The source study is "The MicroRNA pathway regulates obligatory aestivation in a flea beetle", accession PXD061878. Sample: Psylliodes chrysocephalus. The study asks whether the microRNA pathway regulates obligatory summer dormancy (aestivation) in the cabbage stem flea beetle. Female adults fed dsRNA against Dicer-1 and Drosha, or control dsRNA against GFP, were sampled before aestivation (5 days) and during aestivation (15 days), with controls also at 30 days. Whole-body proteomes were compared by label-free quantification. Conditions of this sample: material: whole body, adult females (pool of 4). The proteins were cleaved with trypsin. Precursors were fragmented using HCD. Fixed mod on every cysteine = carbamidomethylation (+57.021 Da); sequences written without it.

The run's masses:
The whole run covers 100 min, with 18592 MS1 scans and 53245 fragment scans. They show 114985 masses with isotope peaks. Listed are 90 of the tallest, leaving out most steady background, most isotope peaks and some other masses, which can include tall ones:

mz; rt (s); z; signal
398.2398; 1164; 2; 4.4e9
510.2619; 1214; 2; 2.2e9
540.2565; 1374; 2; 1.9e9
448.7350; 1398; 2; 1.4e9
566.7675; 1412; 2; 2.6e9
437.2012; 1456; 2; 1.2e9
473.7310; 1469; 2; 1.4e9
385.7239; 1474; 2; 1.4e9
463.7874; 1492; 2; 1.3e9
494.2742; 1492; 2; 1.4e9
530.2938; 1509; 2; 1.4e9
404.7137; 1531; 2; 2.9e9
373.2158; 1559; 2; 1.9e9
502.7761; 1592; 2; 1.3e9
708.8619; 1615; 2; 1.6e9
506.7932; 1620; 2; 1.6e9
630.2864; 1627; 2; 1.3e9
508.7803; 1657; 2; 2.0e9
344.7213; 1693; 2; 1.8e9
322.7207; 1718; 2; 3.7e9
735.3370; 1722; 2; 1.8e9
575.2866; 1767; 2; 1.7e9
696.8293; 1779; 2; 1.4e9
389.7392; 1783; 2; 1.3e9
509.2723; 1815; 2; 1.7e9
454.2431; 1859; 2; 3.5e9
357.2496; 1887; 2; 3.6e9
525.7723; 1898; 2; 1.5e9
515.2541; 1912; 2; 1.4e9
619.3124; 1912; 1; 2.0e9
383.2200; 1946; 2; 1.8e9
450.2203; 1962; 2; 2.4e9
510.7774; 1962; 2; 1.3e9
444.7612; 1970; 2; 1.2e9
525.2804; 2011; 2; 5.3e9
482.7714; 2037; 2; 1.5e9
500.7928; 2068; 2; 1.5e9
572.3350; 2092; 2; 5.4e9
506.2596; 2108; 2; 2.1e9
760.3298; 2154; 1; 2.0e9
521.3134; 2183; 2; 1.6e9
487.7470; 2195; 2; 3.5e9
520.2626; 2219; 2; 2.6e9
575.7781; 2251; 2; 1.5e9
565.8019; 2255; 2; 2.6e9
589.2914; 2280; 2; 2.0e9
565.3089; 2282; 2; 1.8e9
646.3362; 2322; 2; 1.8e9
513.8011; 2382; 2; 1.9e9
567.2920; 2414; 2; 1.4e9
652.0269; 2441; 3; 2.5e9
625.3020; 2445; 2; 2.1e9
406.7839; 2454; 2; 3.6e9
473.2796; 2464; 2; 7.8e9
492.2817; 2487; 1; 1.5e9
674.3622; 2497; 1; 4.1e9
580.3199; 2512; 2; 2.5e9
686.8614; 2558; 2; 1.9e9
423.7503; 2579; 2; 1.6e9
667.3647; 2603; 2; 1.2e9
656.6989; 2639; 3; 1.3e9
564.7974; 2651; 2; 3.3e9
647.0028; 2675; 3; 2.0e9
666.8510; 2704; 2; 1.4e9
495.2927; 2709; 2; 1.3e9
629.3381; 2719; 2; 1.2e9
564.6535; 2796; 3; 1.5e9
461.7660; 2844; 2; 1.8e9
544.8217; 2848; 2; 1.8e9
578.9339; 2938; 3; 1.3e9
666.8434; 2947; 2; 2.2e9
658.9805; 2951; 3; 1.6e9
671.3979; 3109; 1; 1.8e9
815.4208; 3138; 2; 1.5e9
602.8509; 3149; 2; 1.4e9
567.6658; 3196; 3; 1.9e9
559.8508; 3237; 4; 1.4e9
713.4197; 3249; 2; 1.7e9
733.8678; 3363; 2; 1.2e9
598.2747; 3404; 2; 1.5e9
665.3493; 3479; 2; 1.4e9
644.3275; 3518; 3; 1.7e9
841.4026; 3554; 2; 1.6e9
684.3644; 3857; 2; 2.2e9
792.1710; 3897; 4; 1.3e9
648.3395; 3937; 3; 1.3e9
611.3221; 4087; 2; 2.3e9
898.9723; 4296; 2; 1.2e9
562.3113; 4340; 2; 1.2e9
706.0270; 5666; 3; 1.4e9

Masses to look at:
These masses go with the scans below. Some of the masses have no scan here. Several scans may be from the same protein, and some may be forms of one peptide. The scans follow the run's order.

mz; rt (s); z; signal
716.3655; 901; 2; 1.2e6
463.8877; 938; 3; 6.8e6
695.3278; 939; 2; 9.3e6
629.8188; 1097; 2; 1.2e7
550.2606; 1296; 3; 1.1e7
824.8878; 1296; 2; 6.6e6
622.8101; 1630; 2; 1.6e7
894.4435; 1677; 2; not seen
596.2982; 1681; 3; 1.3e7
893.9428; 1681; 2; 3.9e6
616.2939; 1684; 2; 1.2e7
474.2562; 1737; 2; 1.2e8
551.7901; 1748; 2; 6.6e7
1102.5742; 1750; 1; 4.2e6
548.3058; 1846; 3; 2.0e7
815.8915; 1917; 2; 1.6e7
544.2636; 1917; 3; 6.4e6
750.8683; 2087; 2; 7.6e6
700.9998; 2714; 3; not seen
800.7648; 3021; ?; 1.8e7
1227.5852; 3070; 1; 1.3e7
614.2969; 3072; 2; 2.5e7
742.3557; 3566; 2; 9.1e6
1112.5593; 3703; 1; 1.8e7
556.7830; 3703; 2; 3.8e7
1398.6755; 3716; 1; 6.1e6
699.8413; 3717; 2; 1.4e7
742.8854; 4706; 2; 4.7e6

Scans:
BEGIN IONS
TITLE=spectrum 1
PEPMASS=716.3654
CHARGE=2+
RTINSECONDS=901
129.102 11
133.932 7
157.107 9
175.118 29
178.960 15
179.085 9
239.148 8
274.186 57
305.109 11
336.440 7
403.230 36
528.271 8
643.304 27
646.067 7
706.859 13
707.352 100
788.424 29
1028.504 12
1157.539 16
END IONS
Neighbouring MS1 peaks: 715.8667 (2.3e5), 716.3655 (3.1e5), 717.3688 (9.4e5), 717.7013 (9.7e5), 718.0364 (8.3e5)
Peaks accounted for:
175.118 → y_1 +R
274.186 → y_2 +V
403.230 → y_3 +E
788.424 → y_7
528.271 → b_4
643.304 → b_5 +D
1028.504 → b_9
1157.539 → b_10 +E
157.107 → y_1-H2O
706.859 → p-H2O(2+)
707.352 → p-NH3(2+)
Ranking:
1. RLEEDAKADEVR as its M+1 isotope (high, 90%)
Protein: Uncharacterized protein (PSYICH_LOCUS8518, A0A9P0GG61)

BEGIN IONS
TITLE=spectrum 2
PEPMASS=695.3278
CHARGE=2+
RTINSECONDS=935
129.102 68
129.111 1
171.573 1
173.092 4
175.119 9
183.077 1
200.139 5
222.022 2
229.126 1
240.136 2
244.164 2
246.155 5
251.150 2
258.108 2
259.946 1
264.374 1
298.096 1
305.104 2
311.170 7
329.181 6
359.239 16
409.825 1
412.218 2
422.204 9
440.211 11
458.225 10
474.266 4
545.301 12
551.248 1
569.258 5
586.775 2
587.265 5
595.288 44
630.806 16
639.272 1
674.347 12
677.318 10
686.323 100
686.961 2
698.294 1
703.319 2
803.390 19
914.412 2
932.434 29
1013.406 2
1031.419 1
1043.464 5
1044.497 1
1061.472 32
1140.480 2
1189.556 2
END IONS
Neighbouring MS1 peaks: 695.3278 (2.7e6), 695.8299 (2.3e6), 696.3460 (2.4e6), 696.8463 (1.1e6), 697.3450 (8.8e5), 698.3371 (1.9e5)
Peaks accounted for:
175.119 → y_1 +R
246.155 → y_2 +A
359.239 → y_3 +L
474.266 → y_4 +D
545.301 → y_5 +A
674.347 → y_6 +E
803.390 → y_7 +E
932.434 → y_8 +E
1061.472 → y_9 +E
1189.556 → y_10 +K
595.288 → y_10(2+)
630.806 → y_11(2+) +A
329.181 → b_3 +EAK
458.225 → b_4 +E
587.265 → b_5 +E
1031.419 → b_9
229.126 → y_2-NH3
914.412 → y_8-H2O
1043.464 → y_9-H2O
586.775 → y_10-NH3(2+)
183.077 → b_2-H2O
311.170 → b_3-H2O
440.211 → b_4-H2O
569.258 → b_5-H2O
698.294 → b_6-H2O
1013.406 → b_9-H2O
173.092 → a_2
686.323 → p-H2O(2+)
200.139 → int. AK
Ranking:
1. EAKEEEEADLAR (very high, 99%)
Protein: Uncharacterized protein (PSYICH_LOCUS8518, A0A9P0GG61)

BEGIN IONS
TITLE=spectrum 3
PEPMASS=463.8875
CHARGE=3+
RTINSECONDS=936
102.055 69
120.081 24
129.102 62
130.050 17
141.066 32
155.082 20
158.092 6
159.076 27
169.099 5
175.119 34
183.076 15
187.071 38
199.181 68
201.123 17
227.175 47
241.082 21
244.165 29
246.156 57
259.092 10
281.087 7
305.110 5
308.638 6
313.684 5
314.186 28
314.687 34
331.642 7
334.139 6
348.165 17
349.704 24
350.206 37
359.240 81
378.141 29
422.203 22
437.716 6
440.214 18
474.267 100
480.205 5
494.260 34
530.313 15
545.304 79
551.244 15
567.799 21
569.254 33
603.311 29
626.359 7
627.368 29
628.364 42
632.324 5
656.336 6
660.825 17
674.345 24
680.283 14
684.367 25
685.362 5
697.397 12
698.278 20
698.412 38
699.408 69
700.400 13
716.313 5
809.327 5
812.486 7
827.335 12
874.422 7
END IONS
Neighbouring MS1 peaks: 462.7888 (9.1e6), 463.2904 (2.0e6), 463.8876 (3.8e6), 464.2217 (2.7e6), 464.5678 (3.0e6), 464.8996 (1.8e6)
The same neutral mass as scan 2, at another charge and at about the same time. Recurring here: scan 2's y_1, y_2, y_3, y_4, y_5 and y_6.
Peaks accounted for:
175.119 → y_1 +R
246.156 → y_2 +A
359.240 → y_3 +L
474.267 → y_4 +D
545.304 → y_5 +A
674.345 → y_6 +E
716.313 → b_6
158.092 → y_1-NH3
656.336 → y_6-H2O
183.076 → b_2-H2O
440.214 → b_4-H2O
569.254 → b_5-H2O
827.335 → b_7-H2O
102.055 → a_1
Ranking:
1. EAKEEEEADLAR (very high, 99%)
Protein: Uncharacterized protein (PSYICH_LOCUS8518, A0A9P0GG61)

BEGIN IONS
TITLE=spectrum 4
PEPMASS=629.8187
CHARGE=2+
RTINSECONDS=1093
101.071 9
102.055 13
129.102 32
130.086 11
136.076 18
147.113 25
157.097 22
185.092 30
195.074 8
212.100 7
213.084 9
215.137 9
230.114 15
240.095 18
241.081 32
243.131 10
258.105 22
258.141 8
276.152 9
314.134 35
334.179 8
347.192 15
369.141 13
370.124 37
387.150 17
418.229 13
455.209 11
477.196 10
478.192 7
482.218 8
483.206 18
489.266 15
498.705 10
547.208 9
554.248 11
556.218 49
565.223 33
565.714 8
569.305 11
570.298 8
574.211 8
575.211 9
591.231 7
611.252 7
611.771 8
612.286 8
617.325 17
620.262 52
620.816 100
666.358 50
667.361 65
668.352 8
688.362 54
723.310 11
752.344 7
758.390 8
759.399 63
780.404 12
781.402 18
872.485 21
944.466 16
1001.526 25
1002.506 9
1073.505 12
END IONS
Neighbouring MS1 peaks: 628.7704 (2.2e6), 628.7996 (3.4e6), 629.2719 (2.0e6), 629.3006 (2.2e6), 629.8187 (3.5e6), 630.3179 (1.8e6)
Peaks accounted for:
147.113 → y_1 +K
276.152 → y_2 +E
347.192 → y_3 +A
418.229 → y_4 +A
489.266 → y_5 +A
617.325 → y_6 +Q
688.362 → y_7 +A
759.399 → y_8 +A
872.485 → y_9 +L
1001.526 → y_10 +E
258.105 → b_2 +QE
387.150 → b_3 +E
129.102 → y_1-H2O
130.086 → y_1-NH3
240.095 → b_2-H2O
241.081 → b_2-NH3
369.141 → b_3-H2O
370.124 → b_3-NH3
483.206 → b_4-NH3
554.248 → b_5-NH3
101.071 → a_1
230.114 → a_2
620.816 → p-H2O(2+)
102.055 → E immonium
Ranking:
1. QEELAAQAAAEK (very high, 99%)
Protein: Uncharacterized protein (PSYICH_LOCUS8518, A0A9P0GG61)

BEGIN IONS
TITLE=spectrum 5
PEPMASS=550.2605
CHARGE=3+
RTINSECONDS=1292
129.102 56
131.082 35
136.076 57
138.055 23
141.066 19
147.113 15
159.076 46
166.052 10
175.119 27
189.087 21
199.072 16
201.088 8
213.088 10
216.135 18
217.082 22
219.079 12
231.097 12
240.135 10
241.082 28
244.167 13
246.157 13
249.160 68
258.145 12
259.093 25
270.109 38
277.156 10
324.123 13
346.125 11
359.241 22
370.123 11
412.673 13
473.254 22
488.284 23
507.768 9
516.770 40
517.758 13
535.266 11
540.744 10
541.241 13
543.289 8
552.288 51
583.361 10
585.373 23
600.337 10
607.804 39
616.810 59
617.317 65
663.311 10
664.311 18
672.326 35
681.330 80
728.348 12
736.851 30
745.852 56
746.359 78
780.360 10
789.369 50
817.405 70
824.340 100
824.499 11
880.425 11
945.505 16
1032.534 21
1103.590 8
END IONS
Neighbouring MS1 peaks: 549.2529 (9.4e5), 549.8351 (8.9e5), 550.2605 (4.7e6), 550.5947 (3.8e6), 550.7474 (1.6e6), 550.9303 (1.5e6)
Peaks accounted for:
175.119 → y_1 +R
246.157 → y_2 +A
359.241 → y_3 +L
488.284 → y_4 +E
817.405 → y_7 +AEE
945.505 → y_8 +K
473.254 → y_8(2+)
1032.534 → y_9 +S
516.770 → y_9(2+)
552.288 → y_10(2+) +A
616.810 → y_11(2+) +E
681.330 → y_12(2+) +E
745.852 → y_13(2+) +E
789.369 → y_14(2+) +S
159.076 → b_2 +AS
507.768 → y_9-H2O(2+)
607.804 → y_11-H2O(2+)
672.326 → y_12-H2O(2+)
736.851 → y_13-H2O(2+)
780.360 → y_14-H2O(2+)
141.066 → b_2-H2O
270.109 → b_3-H2O
131.082 → a_2
189.087 → int. SE-CO
199.072 → int. SE-H2O
201.088 → int. EA
216.135 → int. SK
217.082 → int. SE
231.097 → int. EE-CO
241.082 → int. EE-H2O
259.093 → int. EE
346.125 → int. SEE
617.317 → y_11(2+) 13C
746.359 → y_13(2+) 13C
Ranking:
1. ASEEEASKAEEELAR (very high, 99%)
Protein: Uncharacterized protein (PSYICH_LOCUS8518, A0A9P0GG61)

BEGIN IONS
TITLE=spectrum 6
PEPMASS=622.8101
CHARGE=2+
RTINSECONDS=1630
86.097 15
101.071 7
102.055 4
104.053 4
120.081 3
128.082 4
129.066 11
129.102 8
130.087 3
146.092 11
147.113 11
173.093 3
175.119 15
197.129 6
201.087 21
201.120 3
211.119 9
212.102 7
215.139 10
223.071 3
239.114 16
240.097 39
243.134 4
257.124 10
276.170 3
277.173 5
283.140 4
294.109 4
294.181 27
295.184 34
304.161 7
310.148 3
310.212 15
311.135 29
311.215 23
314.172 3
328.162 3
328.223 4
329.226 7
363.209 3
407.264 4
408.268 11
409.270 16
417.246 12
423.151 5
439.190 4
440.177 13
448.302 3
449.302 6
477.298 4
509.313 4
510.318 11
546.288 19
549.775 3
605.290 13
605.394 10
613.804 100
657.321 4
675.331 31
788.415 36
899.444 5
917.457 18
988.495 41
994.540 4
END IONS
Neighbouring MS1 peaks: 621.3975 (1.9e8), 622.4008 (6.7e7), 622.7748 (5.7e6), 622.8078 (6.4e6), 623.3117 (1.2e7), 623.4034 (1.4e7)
Peaks accounted for:
175.119 → y_1 +R
304.161 → y_2 +E
417.246 → y_3 +L
546.288 → y_4 +E
675.331 → y_5 +E
788.415 → y_6 +L
917.457 → y_7 +E
988.495 → y_8 +A
257.124 → b_2 +QQ
328.162 → b_3 +A
657.321 → y_5-H2O
899.444 → y_7-H2O
549.775 → y_9-H2O(2+)
239.114 → b_2-H2O
240.097 → b_2-NH3
310.148 → b_3-H2O
311.135 → b_3-NH3
439.190 → b_4-H2O
440.177 → b_4-NH3
101.071 → a_1
613.804 → p-H2O(2+)
173.093 → int. AE-CO
201.087 → int. AE
215.139 → int. EL-CO
243.134 → int. EL
314.172 → int. AEL
86.097 → L/I immonium
102.055 → E immonium
Ranking:
1. QQAELEELER (very high, 99%)
Protein: Uncharacterized protein (PSYICH_LOCUS8518, A0A9P0GG61)

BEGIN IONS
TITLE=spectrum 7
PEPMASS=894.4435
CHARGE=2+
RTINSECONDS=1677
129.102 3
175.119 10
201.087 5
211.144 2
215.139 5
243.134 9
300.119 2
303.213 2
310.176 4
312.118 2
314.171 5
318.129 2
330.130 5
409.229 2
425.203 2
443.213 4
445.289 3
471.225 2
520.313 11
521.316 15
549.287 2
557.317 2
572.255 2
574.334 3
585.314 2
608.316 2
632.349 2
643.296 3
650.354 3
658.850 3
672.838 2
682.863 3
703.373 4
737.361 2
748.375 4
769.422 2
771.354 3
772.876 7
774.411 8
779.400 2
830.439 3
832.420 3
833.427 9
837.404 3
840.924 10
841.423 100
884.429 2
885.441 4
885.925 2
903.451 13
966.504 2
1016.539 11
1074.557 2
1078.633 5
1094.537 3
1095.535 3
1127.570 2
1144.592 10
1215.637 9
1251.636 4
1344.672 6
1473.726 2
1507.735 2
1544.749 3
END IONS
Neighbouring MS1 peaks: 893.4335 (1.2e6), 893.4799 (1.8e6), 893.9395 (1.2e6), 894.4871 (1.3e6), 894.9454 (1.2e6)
Peaks accounted for:
175.119 → y_1 +R
303.213 → y_2 +K
445.289 → y_4 +AA
574.334 → y_5 +E
703.373 → y_6 +E
774.411 → y_7 +A
903.451 → y_8 +E
1016.539 → y_9 +L
1144.592 → y_10 +Q
1215.637 → y_11 +A
608.316 → y_11(2+)
1344.672 → y_12 +E
672.838 → y_12(2+)
1473.726 → y_13 +E
737.361 → y_13(2+)
1544.749 → y_14 +A
772.876 → y_14(2+)
837.404 → y_15(2+) +E
243.134 → b_2 +LE
314.171 → b_3 +A
443.213 → b_4 +E
572.255 → b_5 +E
643.296 → b_6 +A
771.354 → b_7 +Q
884.429 → b_8 +L
1127.570 → y_10-NH3
425.203 → b_4-H2O
215.139 → a_2
885.441 → p-NH3(2+)
312.118 → int. EAE-H2O
330.130 → int. EAE
Ranking:
1. LEAEEAQLEAEEAAKR as its M+1 isotope (very high, 99%)
Protein: Uncharacterized protein (PSYICH_LOCUS8518, A0A9P0GG61)

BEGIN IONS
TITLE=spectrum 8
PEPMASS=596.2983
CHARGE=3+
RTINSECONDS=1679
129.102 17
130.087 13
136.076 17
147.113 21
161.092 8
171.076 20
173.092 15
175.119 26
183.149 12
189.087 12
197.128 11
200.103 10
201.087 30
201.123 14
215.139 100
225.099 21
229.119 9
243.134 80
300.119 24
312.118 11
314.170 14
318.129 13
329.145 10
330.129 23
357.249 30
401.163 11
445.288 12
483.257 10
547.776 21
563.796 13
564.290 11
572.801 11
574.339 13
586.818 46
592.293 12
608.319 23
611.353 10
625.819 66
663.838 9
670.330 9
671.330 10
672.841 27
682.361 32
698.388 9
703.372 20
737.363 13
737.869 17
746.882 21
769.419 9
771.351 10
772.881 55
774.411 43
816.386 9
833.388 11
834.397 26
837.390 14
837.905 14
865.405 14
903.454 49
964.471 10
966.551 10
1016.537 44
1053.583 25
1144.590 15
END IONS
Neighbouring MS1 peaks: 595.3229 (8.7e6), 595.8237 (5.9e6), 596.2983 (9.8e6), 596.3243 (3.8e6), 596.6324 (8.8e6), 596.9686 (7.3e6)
Peaks accounted for:
175.119 → y_1 +R
445.288 → y_4 +AAK
703.372 → y_6 +EE
774.411 → y_7 +A
903.454 → y_8 +E
1016.537 → y_9 +L
1144.590 → y_10 +Q
572.801 → y_10(2+)
608.319 → y_11(2+) +A
672.841 → y_12(2+) +E
737.363 → y_13(2+) +E
772.881 → y_14(2+) +A
243.134 → b_2 +LE
314.170 → b_3 +A
771.351 → b_7
563.796 → y_10-H2O(2+)
564.290 → y_10-NH3(2+)
663.838 → y_12-H2O(2+)
215.139 → a_2
173.092 → int. EA-CO
200.103 → int. AQ
201.087 → int. EA
312.118 → int. EAE-H2O
329.145 → int. EAQ
330.129 → int. EAE
401.163 → int. AEEA
737.869 → y_13(2+) 13C
Ranking:
1. LEAEEAQLEAEEAAKR (very high, 99%)
Protein: Uncharacterized protein (PSYICH_LOCUS8518, A0A9P0GG61)

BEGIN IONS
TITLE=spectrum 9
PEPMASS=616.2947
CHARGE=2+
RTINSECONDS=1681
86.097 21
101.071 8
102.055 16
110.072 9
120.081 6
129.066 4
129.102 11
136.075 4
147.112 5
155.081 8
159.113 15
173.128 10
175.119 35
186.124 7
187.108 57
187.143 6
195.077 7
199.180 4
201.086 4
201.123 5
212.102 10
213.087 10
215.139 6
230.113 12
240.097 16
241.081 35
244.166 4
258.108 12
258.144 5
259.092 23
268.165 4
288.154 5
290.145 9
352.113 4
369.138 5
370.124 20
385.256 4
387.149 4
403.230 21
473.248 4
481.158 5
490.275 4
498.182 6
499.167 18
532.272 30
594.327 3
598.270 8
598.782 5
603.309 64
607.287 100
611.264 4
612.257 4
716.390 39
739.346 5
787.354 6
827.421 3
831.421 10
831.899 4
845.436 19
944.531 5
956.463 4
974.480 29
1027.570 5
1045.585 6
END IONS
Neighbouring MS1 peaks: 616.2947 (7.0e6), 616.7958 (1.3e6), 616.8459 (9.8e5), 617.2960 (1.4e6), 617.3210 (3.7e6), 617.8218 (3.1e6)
Peaks accounted for:
175.119 → y_1 +R
290.145 → y_2 +D
403.230 → y_3 +L
532.272 → y_4 +E
603.309 → y_5 +A
716.390 → y_6 +L
845.436 → y_7 +E
974.480 → y_8 +E
258.108 → b_2 +QE
387.149 → b_3 +E
827.421 → y_7-H2O
956.463 → y_8-H2O
240.097 → b_2-H2O
241.081 → b_2-NH3
369.138 → b_3-H2O
370.124 → b_3-NH3
498.182 → b_4-H2O
499.167 → b_4-NH3
611.264 → b_5-H2O
612.257 → b_5-NH3
101.071 → a_1
230.113 → a_2
607.287 → p-H2O(2+)
201.086 → int. AE
259.092 → int. EE
86.097 → L/I immonium
102.055 → E immonium
Ranking:
1. QEEELAELDR (very high, 99%)
Protein: Uncharacterized protein (PSYICH_LOCUS8518, A0A9P0GG61)

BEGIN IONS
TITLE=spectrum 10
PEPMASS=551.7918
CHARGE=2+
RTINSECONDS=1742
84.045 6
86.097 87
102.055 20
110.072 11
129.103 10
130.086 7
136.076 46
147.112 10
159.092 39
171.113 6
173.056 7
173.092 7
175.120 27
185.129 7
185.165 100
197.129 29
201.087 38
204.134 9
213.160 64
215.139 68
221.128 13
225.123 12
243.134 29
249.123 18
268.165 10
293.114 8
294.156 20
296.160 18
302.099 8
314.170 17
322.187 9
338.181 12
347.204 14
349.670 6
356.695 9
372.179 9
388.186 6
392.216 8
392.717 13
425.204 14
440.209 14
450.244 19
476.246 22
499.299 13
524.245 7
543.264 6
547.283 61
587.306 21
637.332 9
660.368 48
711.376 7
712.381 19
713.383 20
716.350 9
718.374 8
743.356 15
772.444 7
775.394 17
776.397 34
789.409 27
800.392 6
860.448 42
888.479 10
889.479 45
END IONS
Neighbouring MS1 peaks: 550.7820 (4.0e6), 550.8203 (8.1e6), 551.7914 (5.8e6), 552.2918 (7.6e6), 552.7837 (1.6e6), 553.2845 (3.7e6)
Peaks accounted for:
175.120 → y_1 +R
347.204 → y_3 +TA
476.246 → y_4 +E
547.283 → y_5 +A
660.368 → y_6 +L
789.409 → y_7 +E
860.448 → y_8 +A
243.134 → b_2 +EL
314.170 → b_3 +A
225.123 → b_2-H2O
296.160 → b_3-H2O
425.204 → b_4-H2O
102.055 → a_1
215.139 → a_2
84.045 → E-H2O immonium
86.097 → L/I immonium
Ranking:
1. ELAELAETAR (very high, 99%)
Protein: Uncharacterized protein (PSYICH_LOCUS8518, A0A9P0GG61)

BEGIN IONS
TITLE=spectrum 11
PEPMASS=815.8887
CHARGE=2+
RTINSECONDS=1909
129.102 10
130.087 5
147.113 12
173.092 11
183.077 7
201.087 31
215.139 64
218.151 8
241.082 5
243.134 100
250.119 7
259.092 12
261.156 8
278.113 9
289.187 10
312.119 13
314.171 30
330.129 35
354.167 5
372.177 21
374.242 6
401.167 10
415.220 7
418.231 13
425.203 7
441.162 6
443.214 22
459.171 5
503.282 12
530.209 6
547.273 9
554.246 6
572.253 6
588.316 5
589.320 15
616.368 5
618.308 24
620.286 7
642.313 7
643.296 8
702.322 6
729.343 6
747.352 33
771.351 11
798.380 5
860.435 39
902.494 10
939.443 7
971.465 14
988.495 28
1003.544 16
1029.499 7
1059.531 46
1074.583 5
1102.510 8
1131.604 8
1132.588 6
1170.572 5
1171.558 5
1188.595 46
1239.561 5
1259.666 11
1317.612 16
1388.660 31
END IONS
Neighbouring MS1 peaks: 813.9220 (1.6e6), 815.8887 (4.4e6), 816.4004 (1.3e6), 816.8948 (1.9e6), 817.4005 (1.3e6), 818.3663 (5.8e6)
Against scan 8, this peptide measures about 156.11 Da lighter. Recurring here: that scan's b_2, b_3 and b_7. Shifted by that mass: that scan's y_6 to 547.273 (y_5 here), y_7 to 618.308 (y_6 here), y_8 to 747.352 (y_7 here), y_9 to 860.435 (y_8 here), y_10 to 988.495 (y_9 here).
Peaks accounted for:
147.113 → y_1 +K
218.151 → y_2 +A
289.187 → y_3 +A
418.231 → y_4 +E
547.273 → y_5 +E
618.308 → y_6 +A
747.352 → y_7 +E
860.435 → y_8 +L
988.495 → y_9 +Q
1059.531 → y_10 +A
1317.612 → y_12 +EE
1388.660 → y_13 +A
243.134 → b_2 +LE
314.171 → b_3 +A
443.214 → b_4 +E
572.253 → b_5 +E
643.296 → b_6 +A
771.351 → b_7 +Q
129.102 → y_1-H2O
130.087 → y_1-NH3
729.343 → y_7-H2O
971.465 → y_9-NH3
1170.572 → y_11-H2O
1171.558 → y_11-NH3
425.203 → b_4-H2O
554.246 → b_5-H2O
215.139 → a_2
415.220 → a_4
173.092 → int. EA-CO
183.077 → int. EA-H2O
201.087 → int. EA
241.082 → int. EE-H2O
259.092 → int. EE
312.119 → int. EAE-H2O
330.129 → int. EAE
401.167 → int. AEEA
459.171 → int. EAEE
Ranking:
1. LEAEEAQLEAEEAAK (high, 90%)
Protein: Uncharacterized protein (PSYICH_LOCUS8518, A0A9P0GG61)

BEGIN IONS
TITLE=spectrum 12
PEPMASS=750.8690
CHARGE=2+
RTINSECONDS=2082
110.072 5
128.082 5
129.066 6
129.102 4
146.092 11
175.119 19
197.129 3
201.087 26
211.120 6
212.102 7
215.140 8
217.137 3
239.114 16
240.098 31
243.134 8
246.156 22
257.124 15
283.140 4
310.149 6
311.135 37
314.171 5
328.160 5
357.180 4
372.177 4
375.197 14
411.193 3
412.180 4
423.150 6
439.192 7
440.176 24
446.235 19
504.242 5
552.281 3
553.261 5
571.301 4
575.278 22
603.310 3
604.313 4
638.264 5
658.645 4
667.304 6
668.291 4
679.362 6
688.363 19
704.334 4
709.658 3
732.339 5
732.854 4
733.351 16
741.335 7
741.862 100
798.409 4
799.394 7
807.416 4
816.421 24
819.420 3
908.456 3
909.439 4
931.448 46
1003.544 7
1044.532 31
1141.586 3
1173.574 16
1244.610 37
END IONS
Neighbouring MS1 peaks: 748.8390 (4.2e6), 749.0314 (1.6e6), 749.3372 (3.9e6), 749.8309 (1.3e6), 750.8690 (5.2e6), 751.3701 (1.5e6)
Peaks accounted for:
175.119 → y_1 +R
246.156 → y_2 +A
375.197 → y_3 +E
446.235 → y_4 +A
575.278 → y_5 +E
688.363 → y_6 +L
816.421 → y_7 +Q
931.448 → y_8 +D
1044.532 → y_9 +L
1173.574 → y_10 +E
1244.610 → y_11 +A
257.124 → b_2 +QQ
328.160 → b_3 +A
798.409 → y_7-H2O
799.394 → y_7-NH3
239.114 → b_2-H2O
240.098 → b_2-NH3
310.149 → b_3-H2O
311.135 → b_3-NH3
439.192 → b_4-H2O
440.176 → b_4-NH3
552.281 → b_5-H2O
553.261 → b_5-NH3
667.304 → b_6-H2O
668.291 → b_6-NH3
909.439 → b_8-NH3
741.862 → p-H2O(2+)
201.087 → int. AE
215.140 → int. EL-CO
243.134 → int. EL
314.171 → int. AEL
Ranking:
1. QQAELDQLEAEAR (very high, 99%)
Protein: Uncharacterized protein (PSYICH_LOCUS8518, A0A9P0GG61)

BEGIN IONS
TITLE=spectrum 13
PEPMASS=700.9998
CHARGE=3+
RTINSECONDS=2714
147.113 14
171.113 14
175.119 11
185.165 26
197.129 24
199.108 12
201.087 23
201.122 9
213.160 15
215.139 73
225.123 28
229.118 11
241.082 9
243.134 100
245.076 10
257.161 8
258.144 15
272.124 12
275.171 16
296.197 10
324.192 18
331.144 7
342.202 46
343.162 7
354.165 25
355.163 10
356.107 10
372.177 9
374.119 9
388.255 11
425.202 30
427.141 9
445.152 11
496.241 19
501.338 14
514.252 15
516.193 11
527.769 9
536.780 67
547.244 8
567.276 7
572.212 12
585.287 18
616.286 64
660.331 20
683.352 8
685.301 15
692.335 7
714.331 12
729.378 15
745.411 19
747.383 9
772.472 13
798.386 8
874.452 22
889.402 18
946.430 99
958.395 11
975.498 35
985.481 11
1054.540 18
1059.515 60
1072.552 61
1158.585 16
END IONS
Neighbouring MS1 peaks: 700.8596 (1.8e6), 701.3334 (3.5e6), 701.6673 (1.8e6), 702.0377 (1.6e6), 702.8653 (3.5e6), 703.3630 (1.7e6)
Peaks accounted for:
147.113 → y_1 +K
275.171 → y_2 +Q
388.255 → y_3 +I
501.338 → y_4 +L
745.411 → y_6 +ED
874.452 → y_7 +E
975.498 → y_8 +T
1072.552 → y_9 +P
536.780 → y_9(2+)
243.134 → b_2 +EL
372.177 → b_3 +E
514.252 → b_5 +AA
585.287 → b_6 +A
714.331 → b_7 +E
958.395 → b_9 +ED
257.161 → y_2-H2O
258.144 → y_2-NH3
1054.540 → y_9-H2O
527.769 → y_9-H2O(2+)
225.123 → b_2-H2O
354.165 → b_3-H2O
425.202 → b_4-H2O
496.241 → b_5-H2O
567.276 → b_6-H2O
215.139 → a_2
171.113 → int. PT-CO
199.108 → int. PT
201.087 → int. EA
201.122 → int. DL-CO
229.118 → int. DL
245.076 → int. ED
272.124 → int. EAA
342.202 → int. DLI
343.162 → int. EAAA
356.107 → int. EED-H2O
374.119 → int. EED
685.301 → int. PTEEDL
Ranking:
1. ELEAAAEEDAPTEEDLIQK (very high, 99%)
Protein: Uncharacterized protein (PSYICH_LOCUS8518, A0A9P0GG61)

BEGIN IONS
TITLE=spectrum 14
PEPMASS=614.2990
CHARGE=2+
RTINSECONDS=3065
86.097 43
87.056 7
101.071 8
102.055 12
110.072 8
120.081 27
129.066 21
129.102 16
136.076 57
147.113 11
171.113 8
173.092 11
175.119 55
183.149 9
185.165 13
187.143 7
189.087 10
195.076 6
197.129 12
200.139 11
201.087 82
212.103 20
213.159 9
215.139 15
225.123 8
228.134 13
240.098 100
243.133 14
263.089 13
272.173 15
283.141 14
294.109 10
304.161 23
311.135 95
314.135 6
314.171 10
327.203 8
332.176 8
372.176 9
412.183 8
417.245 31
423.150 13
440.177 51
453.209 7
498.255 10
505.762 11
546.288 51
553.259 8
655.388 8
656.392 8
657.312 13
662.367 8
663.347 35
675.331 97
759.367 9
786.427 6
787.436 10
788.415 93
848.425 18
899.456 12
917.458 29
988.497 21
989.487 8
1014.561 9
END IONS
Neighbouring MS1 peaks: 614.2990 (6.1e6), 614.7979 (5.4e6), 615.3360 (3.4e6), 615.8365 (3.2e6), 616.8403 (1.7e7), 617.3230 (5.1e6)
Against scan 6, the neutral mass is about 17.02 Da lighter. Shared peaks include scan 6's y_1, y_2, y_3, y_4, y_5, y_6, y_7 and y_8. Shifted by that mass: scan 6's b_2 to 240.098, b_3 to 311.135.
Peaks accounted for:
175.119 → y_1 +R
304.161 → y_2 +E
417.245 → y_3 +L
546.288 → y_4 +E
675.331 → y_5 +E
788.415 → y_6 +L
917.458 → y_7 +E
988.497 → y_8 +A
240.098 → b_2 +[Gln->pyro-Glu]-QQ
311.135 → b_3 +A
440.177 → b_4 +E
553.259 → b_5 +L
294.109 → b_3-NH3
423.150 → b_4-NH3
212.103 → a_2
283.141 → a_3
412.183 → a_4
173.092 → int. AE-CO
201.087 → int. AE
215.139 → int. EL-CO
225.123 → int. EL-H2O
243.133 → int. EL
314.171 → int. AEL
372.176 → int. ELE
86.097 → L/I immonium
101.071 → Q immonium
102.055 → E immonium
Ranking:
1. [Gln->pyro-Glu]-QQAELEELER (very high, 99%)
Protein: Uncharacterized protein (PSYICH_LOCUS8518, A0A9P0GG61)

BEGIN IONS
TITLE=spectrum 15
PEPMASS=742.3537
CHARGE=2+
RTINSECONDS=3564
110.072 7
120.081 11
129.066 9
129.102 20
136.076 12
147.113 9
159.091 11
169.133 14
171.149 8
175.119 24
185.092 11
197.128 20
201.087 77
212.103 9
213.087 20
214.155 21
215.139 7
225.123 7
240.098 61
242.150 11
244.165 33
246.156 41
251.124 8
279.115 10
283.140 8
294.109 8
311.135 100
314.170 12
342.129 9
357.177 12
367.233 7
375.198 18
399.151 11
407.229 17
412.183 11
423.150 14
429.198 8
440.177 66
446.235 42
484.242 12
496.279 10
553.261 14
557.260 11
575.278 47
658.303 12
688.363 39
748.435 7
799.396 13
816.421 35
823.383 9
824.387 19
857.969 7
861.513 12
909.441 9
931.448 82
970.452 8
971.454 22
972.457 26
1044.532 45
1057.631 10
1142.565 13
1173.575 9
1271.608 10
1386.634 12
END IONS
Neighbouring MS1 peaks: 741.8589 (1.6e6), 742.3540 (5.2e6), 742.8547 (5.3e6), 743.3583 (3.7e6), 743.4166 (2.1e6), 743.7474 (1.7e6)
Compared with scan 12, this peptide measures about 17.03 Da lighter. The peaks in common include scan 12's y_3, y_4, y_5, y_6, y_7, y_8, y_9 and y_10. Shifted by that mass: that scan's b_2 to 240.098, b_3 to 311.135.
Peaks accounted for:
175.119 → y_1 +R
246.156 → y_2 +A
375.198 → y_3 +E
446.235 → y_4 +A
575.278 → y_5 +E
688.363 → y_6 +L
816.421 → y_7 +Q
931.448 → y_8 +D
1044.532 → y_9 +L
1173.575 → y_10 +E
240.098 → b_2 +[Gln->pyro-Glu]-QQ
311.135 → b_3 +A
440.177 → b_4 +E
553.261 → b_5 +L
799.396 → y_7-NH3
294.109 → b_3-NH3
423.150 → b_4-NH3
212.103 → a_2
283.140 → a_3
412.183 → a_4
201.087 → int. AE
214.155 → int. QL-CO
242.150 → int. QL
314.170 → int. AEL
357.177 → int. LDQ
429.198 → int. AELD
Ranking:
1. [Gln->pyro-Glu]-QQAELDQLEAEAR (very high, 99%)
Protein: Uncharacterized protein (PSYICH_LOCUS8518, A0A9P0GG61)

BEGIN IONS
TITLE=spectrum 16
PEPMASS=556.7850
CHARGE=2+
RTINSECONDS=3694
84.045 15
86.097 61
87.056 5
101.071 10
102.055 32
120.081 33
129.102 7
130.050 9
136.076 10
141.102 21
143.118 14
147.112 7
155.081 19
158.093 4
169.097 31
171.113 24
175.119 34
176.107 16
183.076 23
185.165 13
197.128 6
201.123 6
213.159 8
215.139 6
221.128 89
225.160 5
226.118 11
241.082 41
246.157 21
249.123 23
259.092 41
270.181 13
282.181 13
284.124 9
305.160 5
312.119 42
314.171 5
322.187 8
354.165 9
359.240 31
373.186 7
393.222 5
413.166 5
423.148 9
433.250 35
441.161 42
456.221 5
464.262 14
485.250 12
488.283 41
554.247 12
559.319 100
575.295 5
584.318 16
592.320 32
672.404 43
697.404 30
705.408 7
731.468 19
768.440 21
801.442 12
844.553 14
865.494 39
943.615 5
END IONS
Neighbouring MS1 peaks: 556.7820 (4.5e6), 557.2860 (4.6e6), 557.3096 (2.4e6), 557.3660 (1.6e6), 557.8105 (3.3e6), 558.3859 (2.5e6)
Peaks accounted for:
175.119 → y_1 +R
246.157 → y_2 +A
359.240 → y_3 +L
488.283 → y_4 +E
559.319 → y_5 +A
672.404 → y_6 +L
801.442 → y_7 +E
183.076 → b_2 +[Gln->pyro-Glu]-QA
312.119 → b_3 +E
441.161 → b_4 +E
554.247 → b_5 +L
158.093 → y_1-NH3
423.148 → b_4-H2O
84.045 → a_1
155.081 → a_2
284.124 → a_3
413.166 → a_4
314.171 → int. ELA
86.097 → L/I immonium
101.071 → Q immonium
102.055 → E immonium
Ranking:
1. [Gln->pyro-Glu]-QAEELAELAR (very high, 99%)
Protein: Uncharacterized protein (PSYICH_LOCUS8518, A0A9P0GG61)
Further peaks fit a co-eluting peptide: TFPALVYFR/2 at m/z 557.31, with b_2 249.123, y_2 322.187, y_3 485.250, y_4 584.318, y_5 697.404, y_6 768.440, y_7 865.494

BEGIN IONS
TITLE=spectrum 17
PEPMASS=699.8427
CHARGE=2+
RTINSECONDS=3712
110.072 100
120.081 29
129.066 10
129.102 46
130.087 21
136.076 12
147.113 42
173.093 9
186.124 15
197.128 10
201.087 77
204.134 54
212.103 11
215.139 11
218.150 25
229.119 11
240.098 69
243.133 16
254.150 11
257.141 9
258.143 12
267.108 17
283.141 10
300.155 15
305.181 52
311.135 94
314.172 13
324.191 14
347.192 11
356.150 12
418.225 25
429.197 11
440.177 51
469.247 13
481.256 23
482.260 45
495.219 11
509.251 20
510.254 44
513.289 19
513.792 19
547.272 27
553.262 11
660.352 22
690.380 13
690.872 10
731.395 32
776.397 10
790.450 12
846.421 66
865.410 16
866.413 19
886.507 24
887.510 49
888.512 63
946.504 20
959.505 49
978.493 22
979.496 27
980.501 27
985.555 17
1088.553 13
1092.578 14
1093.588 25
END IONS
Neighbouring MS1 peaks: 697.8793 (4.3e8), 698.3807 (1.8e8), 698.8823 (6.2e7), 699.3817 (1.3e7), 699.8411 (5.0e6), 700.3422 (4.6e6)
Peaks accounted for:
147.113 → y_1 +K
218.150 → y_2 +A
347.192 → y_3 +E
418.225 → y_4 +A
547.272 → y_5 +E
660.352 → y_6 +L
731.395 → y_7 +A
846.421 → y_8 +D
959.505 → y_9 +L
1088.553 → y_10 +E
240.098 → b_2 +[Gln->pyro-Glu]-QQ
311.135 → b_3 +A
440.177 → b_4 +E
553.262 → b_5 +L
129.102 → y_1-H2O
130.087 → y_1-NH3
212.103 → a_2
283.141 → a_3
300.155 → int. LDA
314.172 → int. AEL
429.197 → int. AELD
Ranking:
1. [Gln->pyro-Glu]-QQAELDALEAEAK (very high, 99%)
Protein: Uncharacterized protein (PSYICH_LOCUS8518, A0A9P0GG61)

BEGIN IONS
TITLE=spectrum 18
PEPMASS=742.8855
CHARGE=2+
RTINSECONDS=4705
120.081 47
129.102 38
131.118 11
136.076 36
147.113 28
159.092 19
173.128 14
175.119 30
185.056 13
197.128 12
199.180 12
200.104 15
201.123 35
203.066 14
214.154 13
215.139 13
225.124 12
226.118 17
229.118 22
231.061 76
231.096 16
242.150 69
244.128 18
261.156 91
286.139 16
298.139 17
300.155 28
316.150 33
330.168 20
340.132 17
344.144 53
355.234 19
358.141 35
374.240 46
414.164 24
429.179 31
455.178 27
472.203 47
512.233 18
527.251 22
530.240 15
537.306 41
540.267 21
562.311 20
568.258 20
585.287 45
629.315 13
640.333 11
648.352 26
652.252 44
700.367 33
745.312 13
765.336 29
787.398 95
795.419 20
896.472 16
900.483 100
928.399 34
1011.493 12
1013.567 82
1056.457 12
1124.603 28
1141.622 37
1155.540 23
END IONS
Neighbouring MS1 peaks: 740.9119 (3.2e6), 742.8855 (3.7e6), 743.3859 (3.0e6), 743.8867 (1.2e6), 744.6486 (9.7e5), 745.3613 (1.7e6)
Peaks accounted for:
147.113 → y_1 +K
261.156 → y_2 +N
374.240 → y_3 +I
537.306 → y_4 +Y
700.367 → y_5 +Y
787.398 → y_6 +S
900.483 → y_7 +L
1013.567 → y_8 +L
1141.622 → y_9 +Q
231.061 → b_2 +N[Deamidated]D
344.144 → b_3 +I
472.203 → b_4 +Q
585.287 → b_5 +L
129.102 → y_1-H2O
244.128 → y_2-NH3
1124.603 → y_9-NH3
562.311 → y_9-H2O(2+)
455.178 → b_4-NH3
568.258 → b_5-NH3
203.066 → a_2
316.150 → a_3
173.128 → int. LS-CO
201.123 → int. LS
214.154 → int. IQ-CO
229.118 → int. DI
242.150 → int. IQ
355.234 → int. IQL
414.164 → int. SYY
527.251 → int. LSYY
136.076 → Y immonium
Ranking:
1. N[Deamidated]DIQLLSYYINK (very high, 98%)
Protein: Uncharacterized protein (PSYICH_LOCUS8518, A0A9P0GG61)

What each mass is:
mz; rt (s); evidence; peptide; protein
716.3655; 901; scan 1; RLEEDAKADEVR as its M+1 isotope; Uncharacterized protein (A0A9P0GG61)
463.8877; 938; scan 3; EAKEEEEADLAR; Uncharacterized protein (A0A9P0GG61)
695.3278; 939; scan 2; EAKEEEEADLAR; Uncharacterized protein (A0A9P0GG61)
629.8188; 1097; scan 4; QEELAAQAAAEK; Uncharacterized protein (A0A9P0GG61)
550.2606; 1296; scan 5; ASEEEASKAEEELAR; Uncharacterized protein (A0A9P0GG61)
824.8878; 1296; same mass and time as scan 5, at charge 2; ASEEEASKAEEELAR; Uncharacterized protein (A0A9P0GG61)
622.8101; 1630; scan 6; QQAELEELER; Uncharacterized protein (A0A9P0GG61)
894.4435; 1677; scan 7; LEAEEAQLEAEEAAKR as its M+1 isotope; Uncharacterized protein (A0A9P0GG61)
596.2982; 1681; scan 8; LEAEEAQLEAEEAAKR; Uncharacterized protein (A0A9P0GG61)
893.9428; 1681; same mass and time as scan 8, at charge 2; LEAEEAQLEAEEAAKR; Uncharacterized protein (A0A9P0GG61)
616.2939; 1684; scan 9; QEEELAELDR; Uncharacterized protein (A0A9P0GG61)
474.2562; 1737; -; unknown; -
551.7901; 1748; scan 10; ELAELAETAR; Uncharacterized protein (A0A9P0GG61)
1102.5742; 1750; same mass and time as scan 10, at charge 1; ELAELAETAR; Uncharacterized protein (A0A9P0GG61)
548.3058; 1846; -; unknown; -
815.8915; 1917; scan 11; LEAEEAQLEAEEAAK; Uncharacterized protein (A0A9P0GG61)
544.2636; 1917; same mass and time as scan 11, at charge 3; LEAEEAQLEAEEAAK; Uncharacterized protein (A0A9P0GG61)
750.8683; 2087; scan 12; QQAELDQLEAEAR; Uncharacterized protein (A0A9P0GG61)
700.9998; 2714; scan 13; ELEAAAEEDAPTEEDLIQK; Uncharacterized protein (A0A9P0GG61)
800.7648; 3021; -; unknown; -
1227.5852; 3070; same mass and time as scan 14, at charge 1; [Gln->pyro-Glu]-QQAELEELER; Uncharacterized protein (A0A9P0GG61)
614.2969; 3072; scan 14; [Gln->pyro-Glu]-QQAELEELER; Uncharacterized protein (A0A9P0GG61)
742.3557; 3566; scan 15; [Gln->pyro-Glu]-QQAELDQLEAEAR; Uncharacterized protein (A0A9P0GG61)
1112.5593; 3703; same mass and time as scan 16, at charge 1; [Gln->pyro-Glu]-QAEELAELAR; Uncharacterized protein (A0A9P0GG61)
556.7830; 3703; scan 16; [Gln->pyro-Glu]-QAEELAELAR; Uncharacterized protein (A0A9P0GG61)
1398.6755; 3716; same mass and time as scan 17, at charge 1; [Gln->pyro-Glu]-QQAELDALEAEAK; Uncharacterized protein (A0A9P0GG61)
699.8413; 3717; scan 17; [Gln->pyro-Glu]-QQAELDALEAEAK; Uncharacterized protein (A0A9P0GG61)
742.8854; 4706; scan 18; N[Deamidated]DIQLLSYYINK; Uncharacterized protein (A0A9P0GG61)

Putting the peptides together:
- Scans 1, 2, 3, 4, 5, 6, 7, 8, 9, 10, 11, 12, 13, 14, 15, 16, 17 and 18: 14 peptides of Uncharacterized protein (PSYICH_LOCUS8518, A0A9P0GG61). These scans cover residues 408-419, 535-546, 610-621, 633-654, 675-694, 698-723, 732-765, 786-798 and 846-858 of its 888 residues.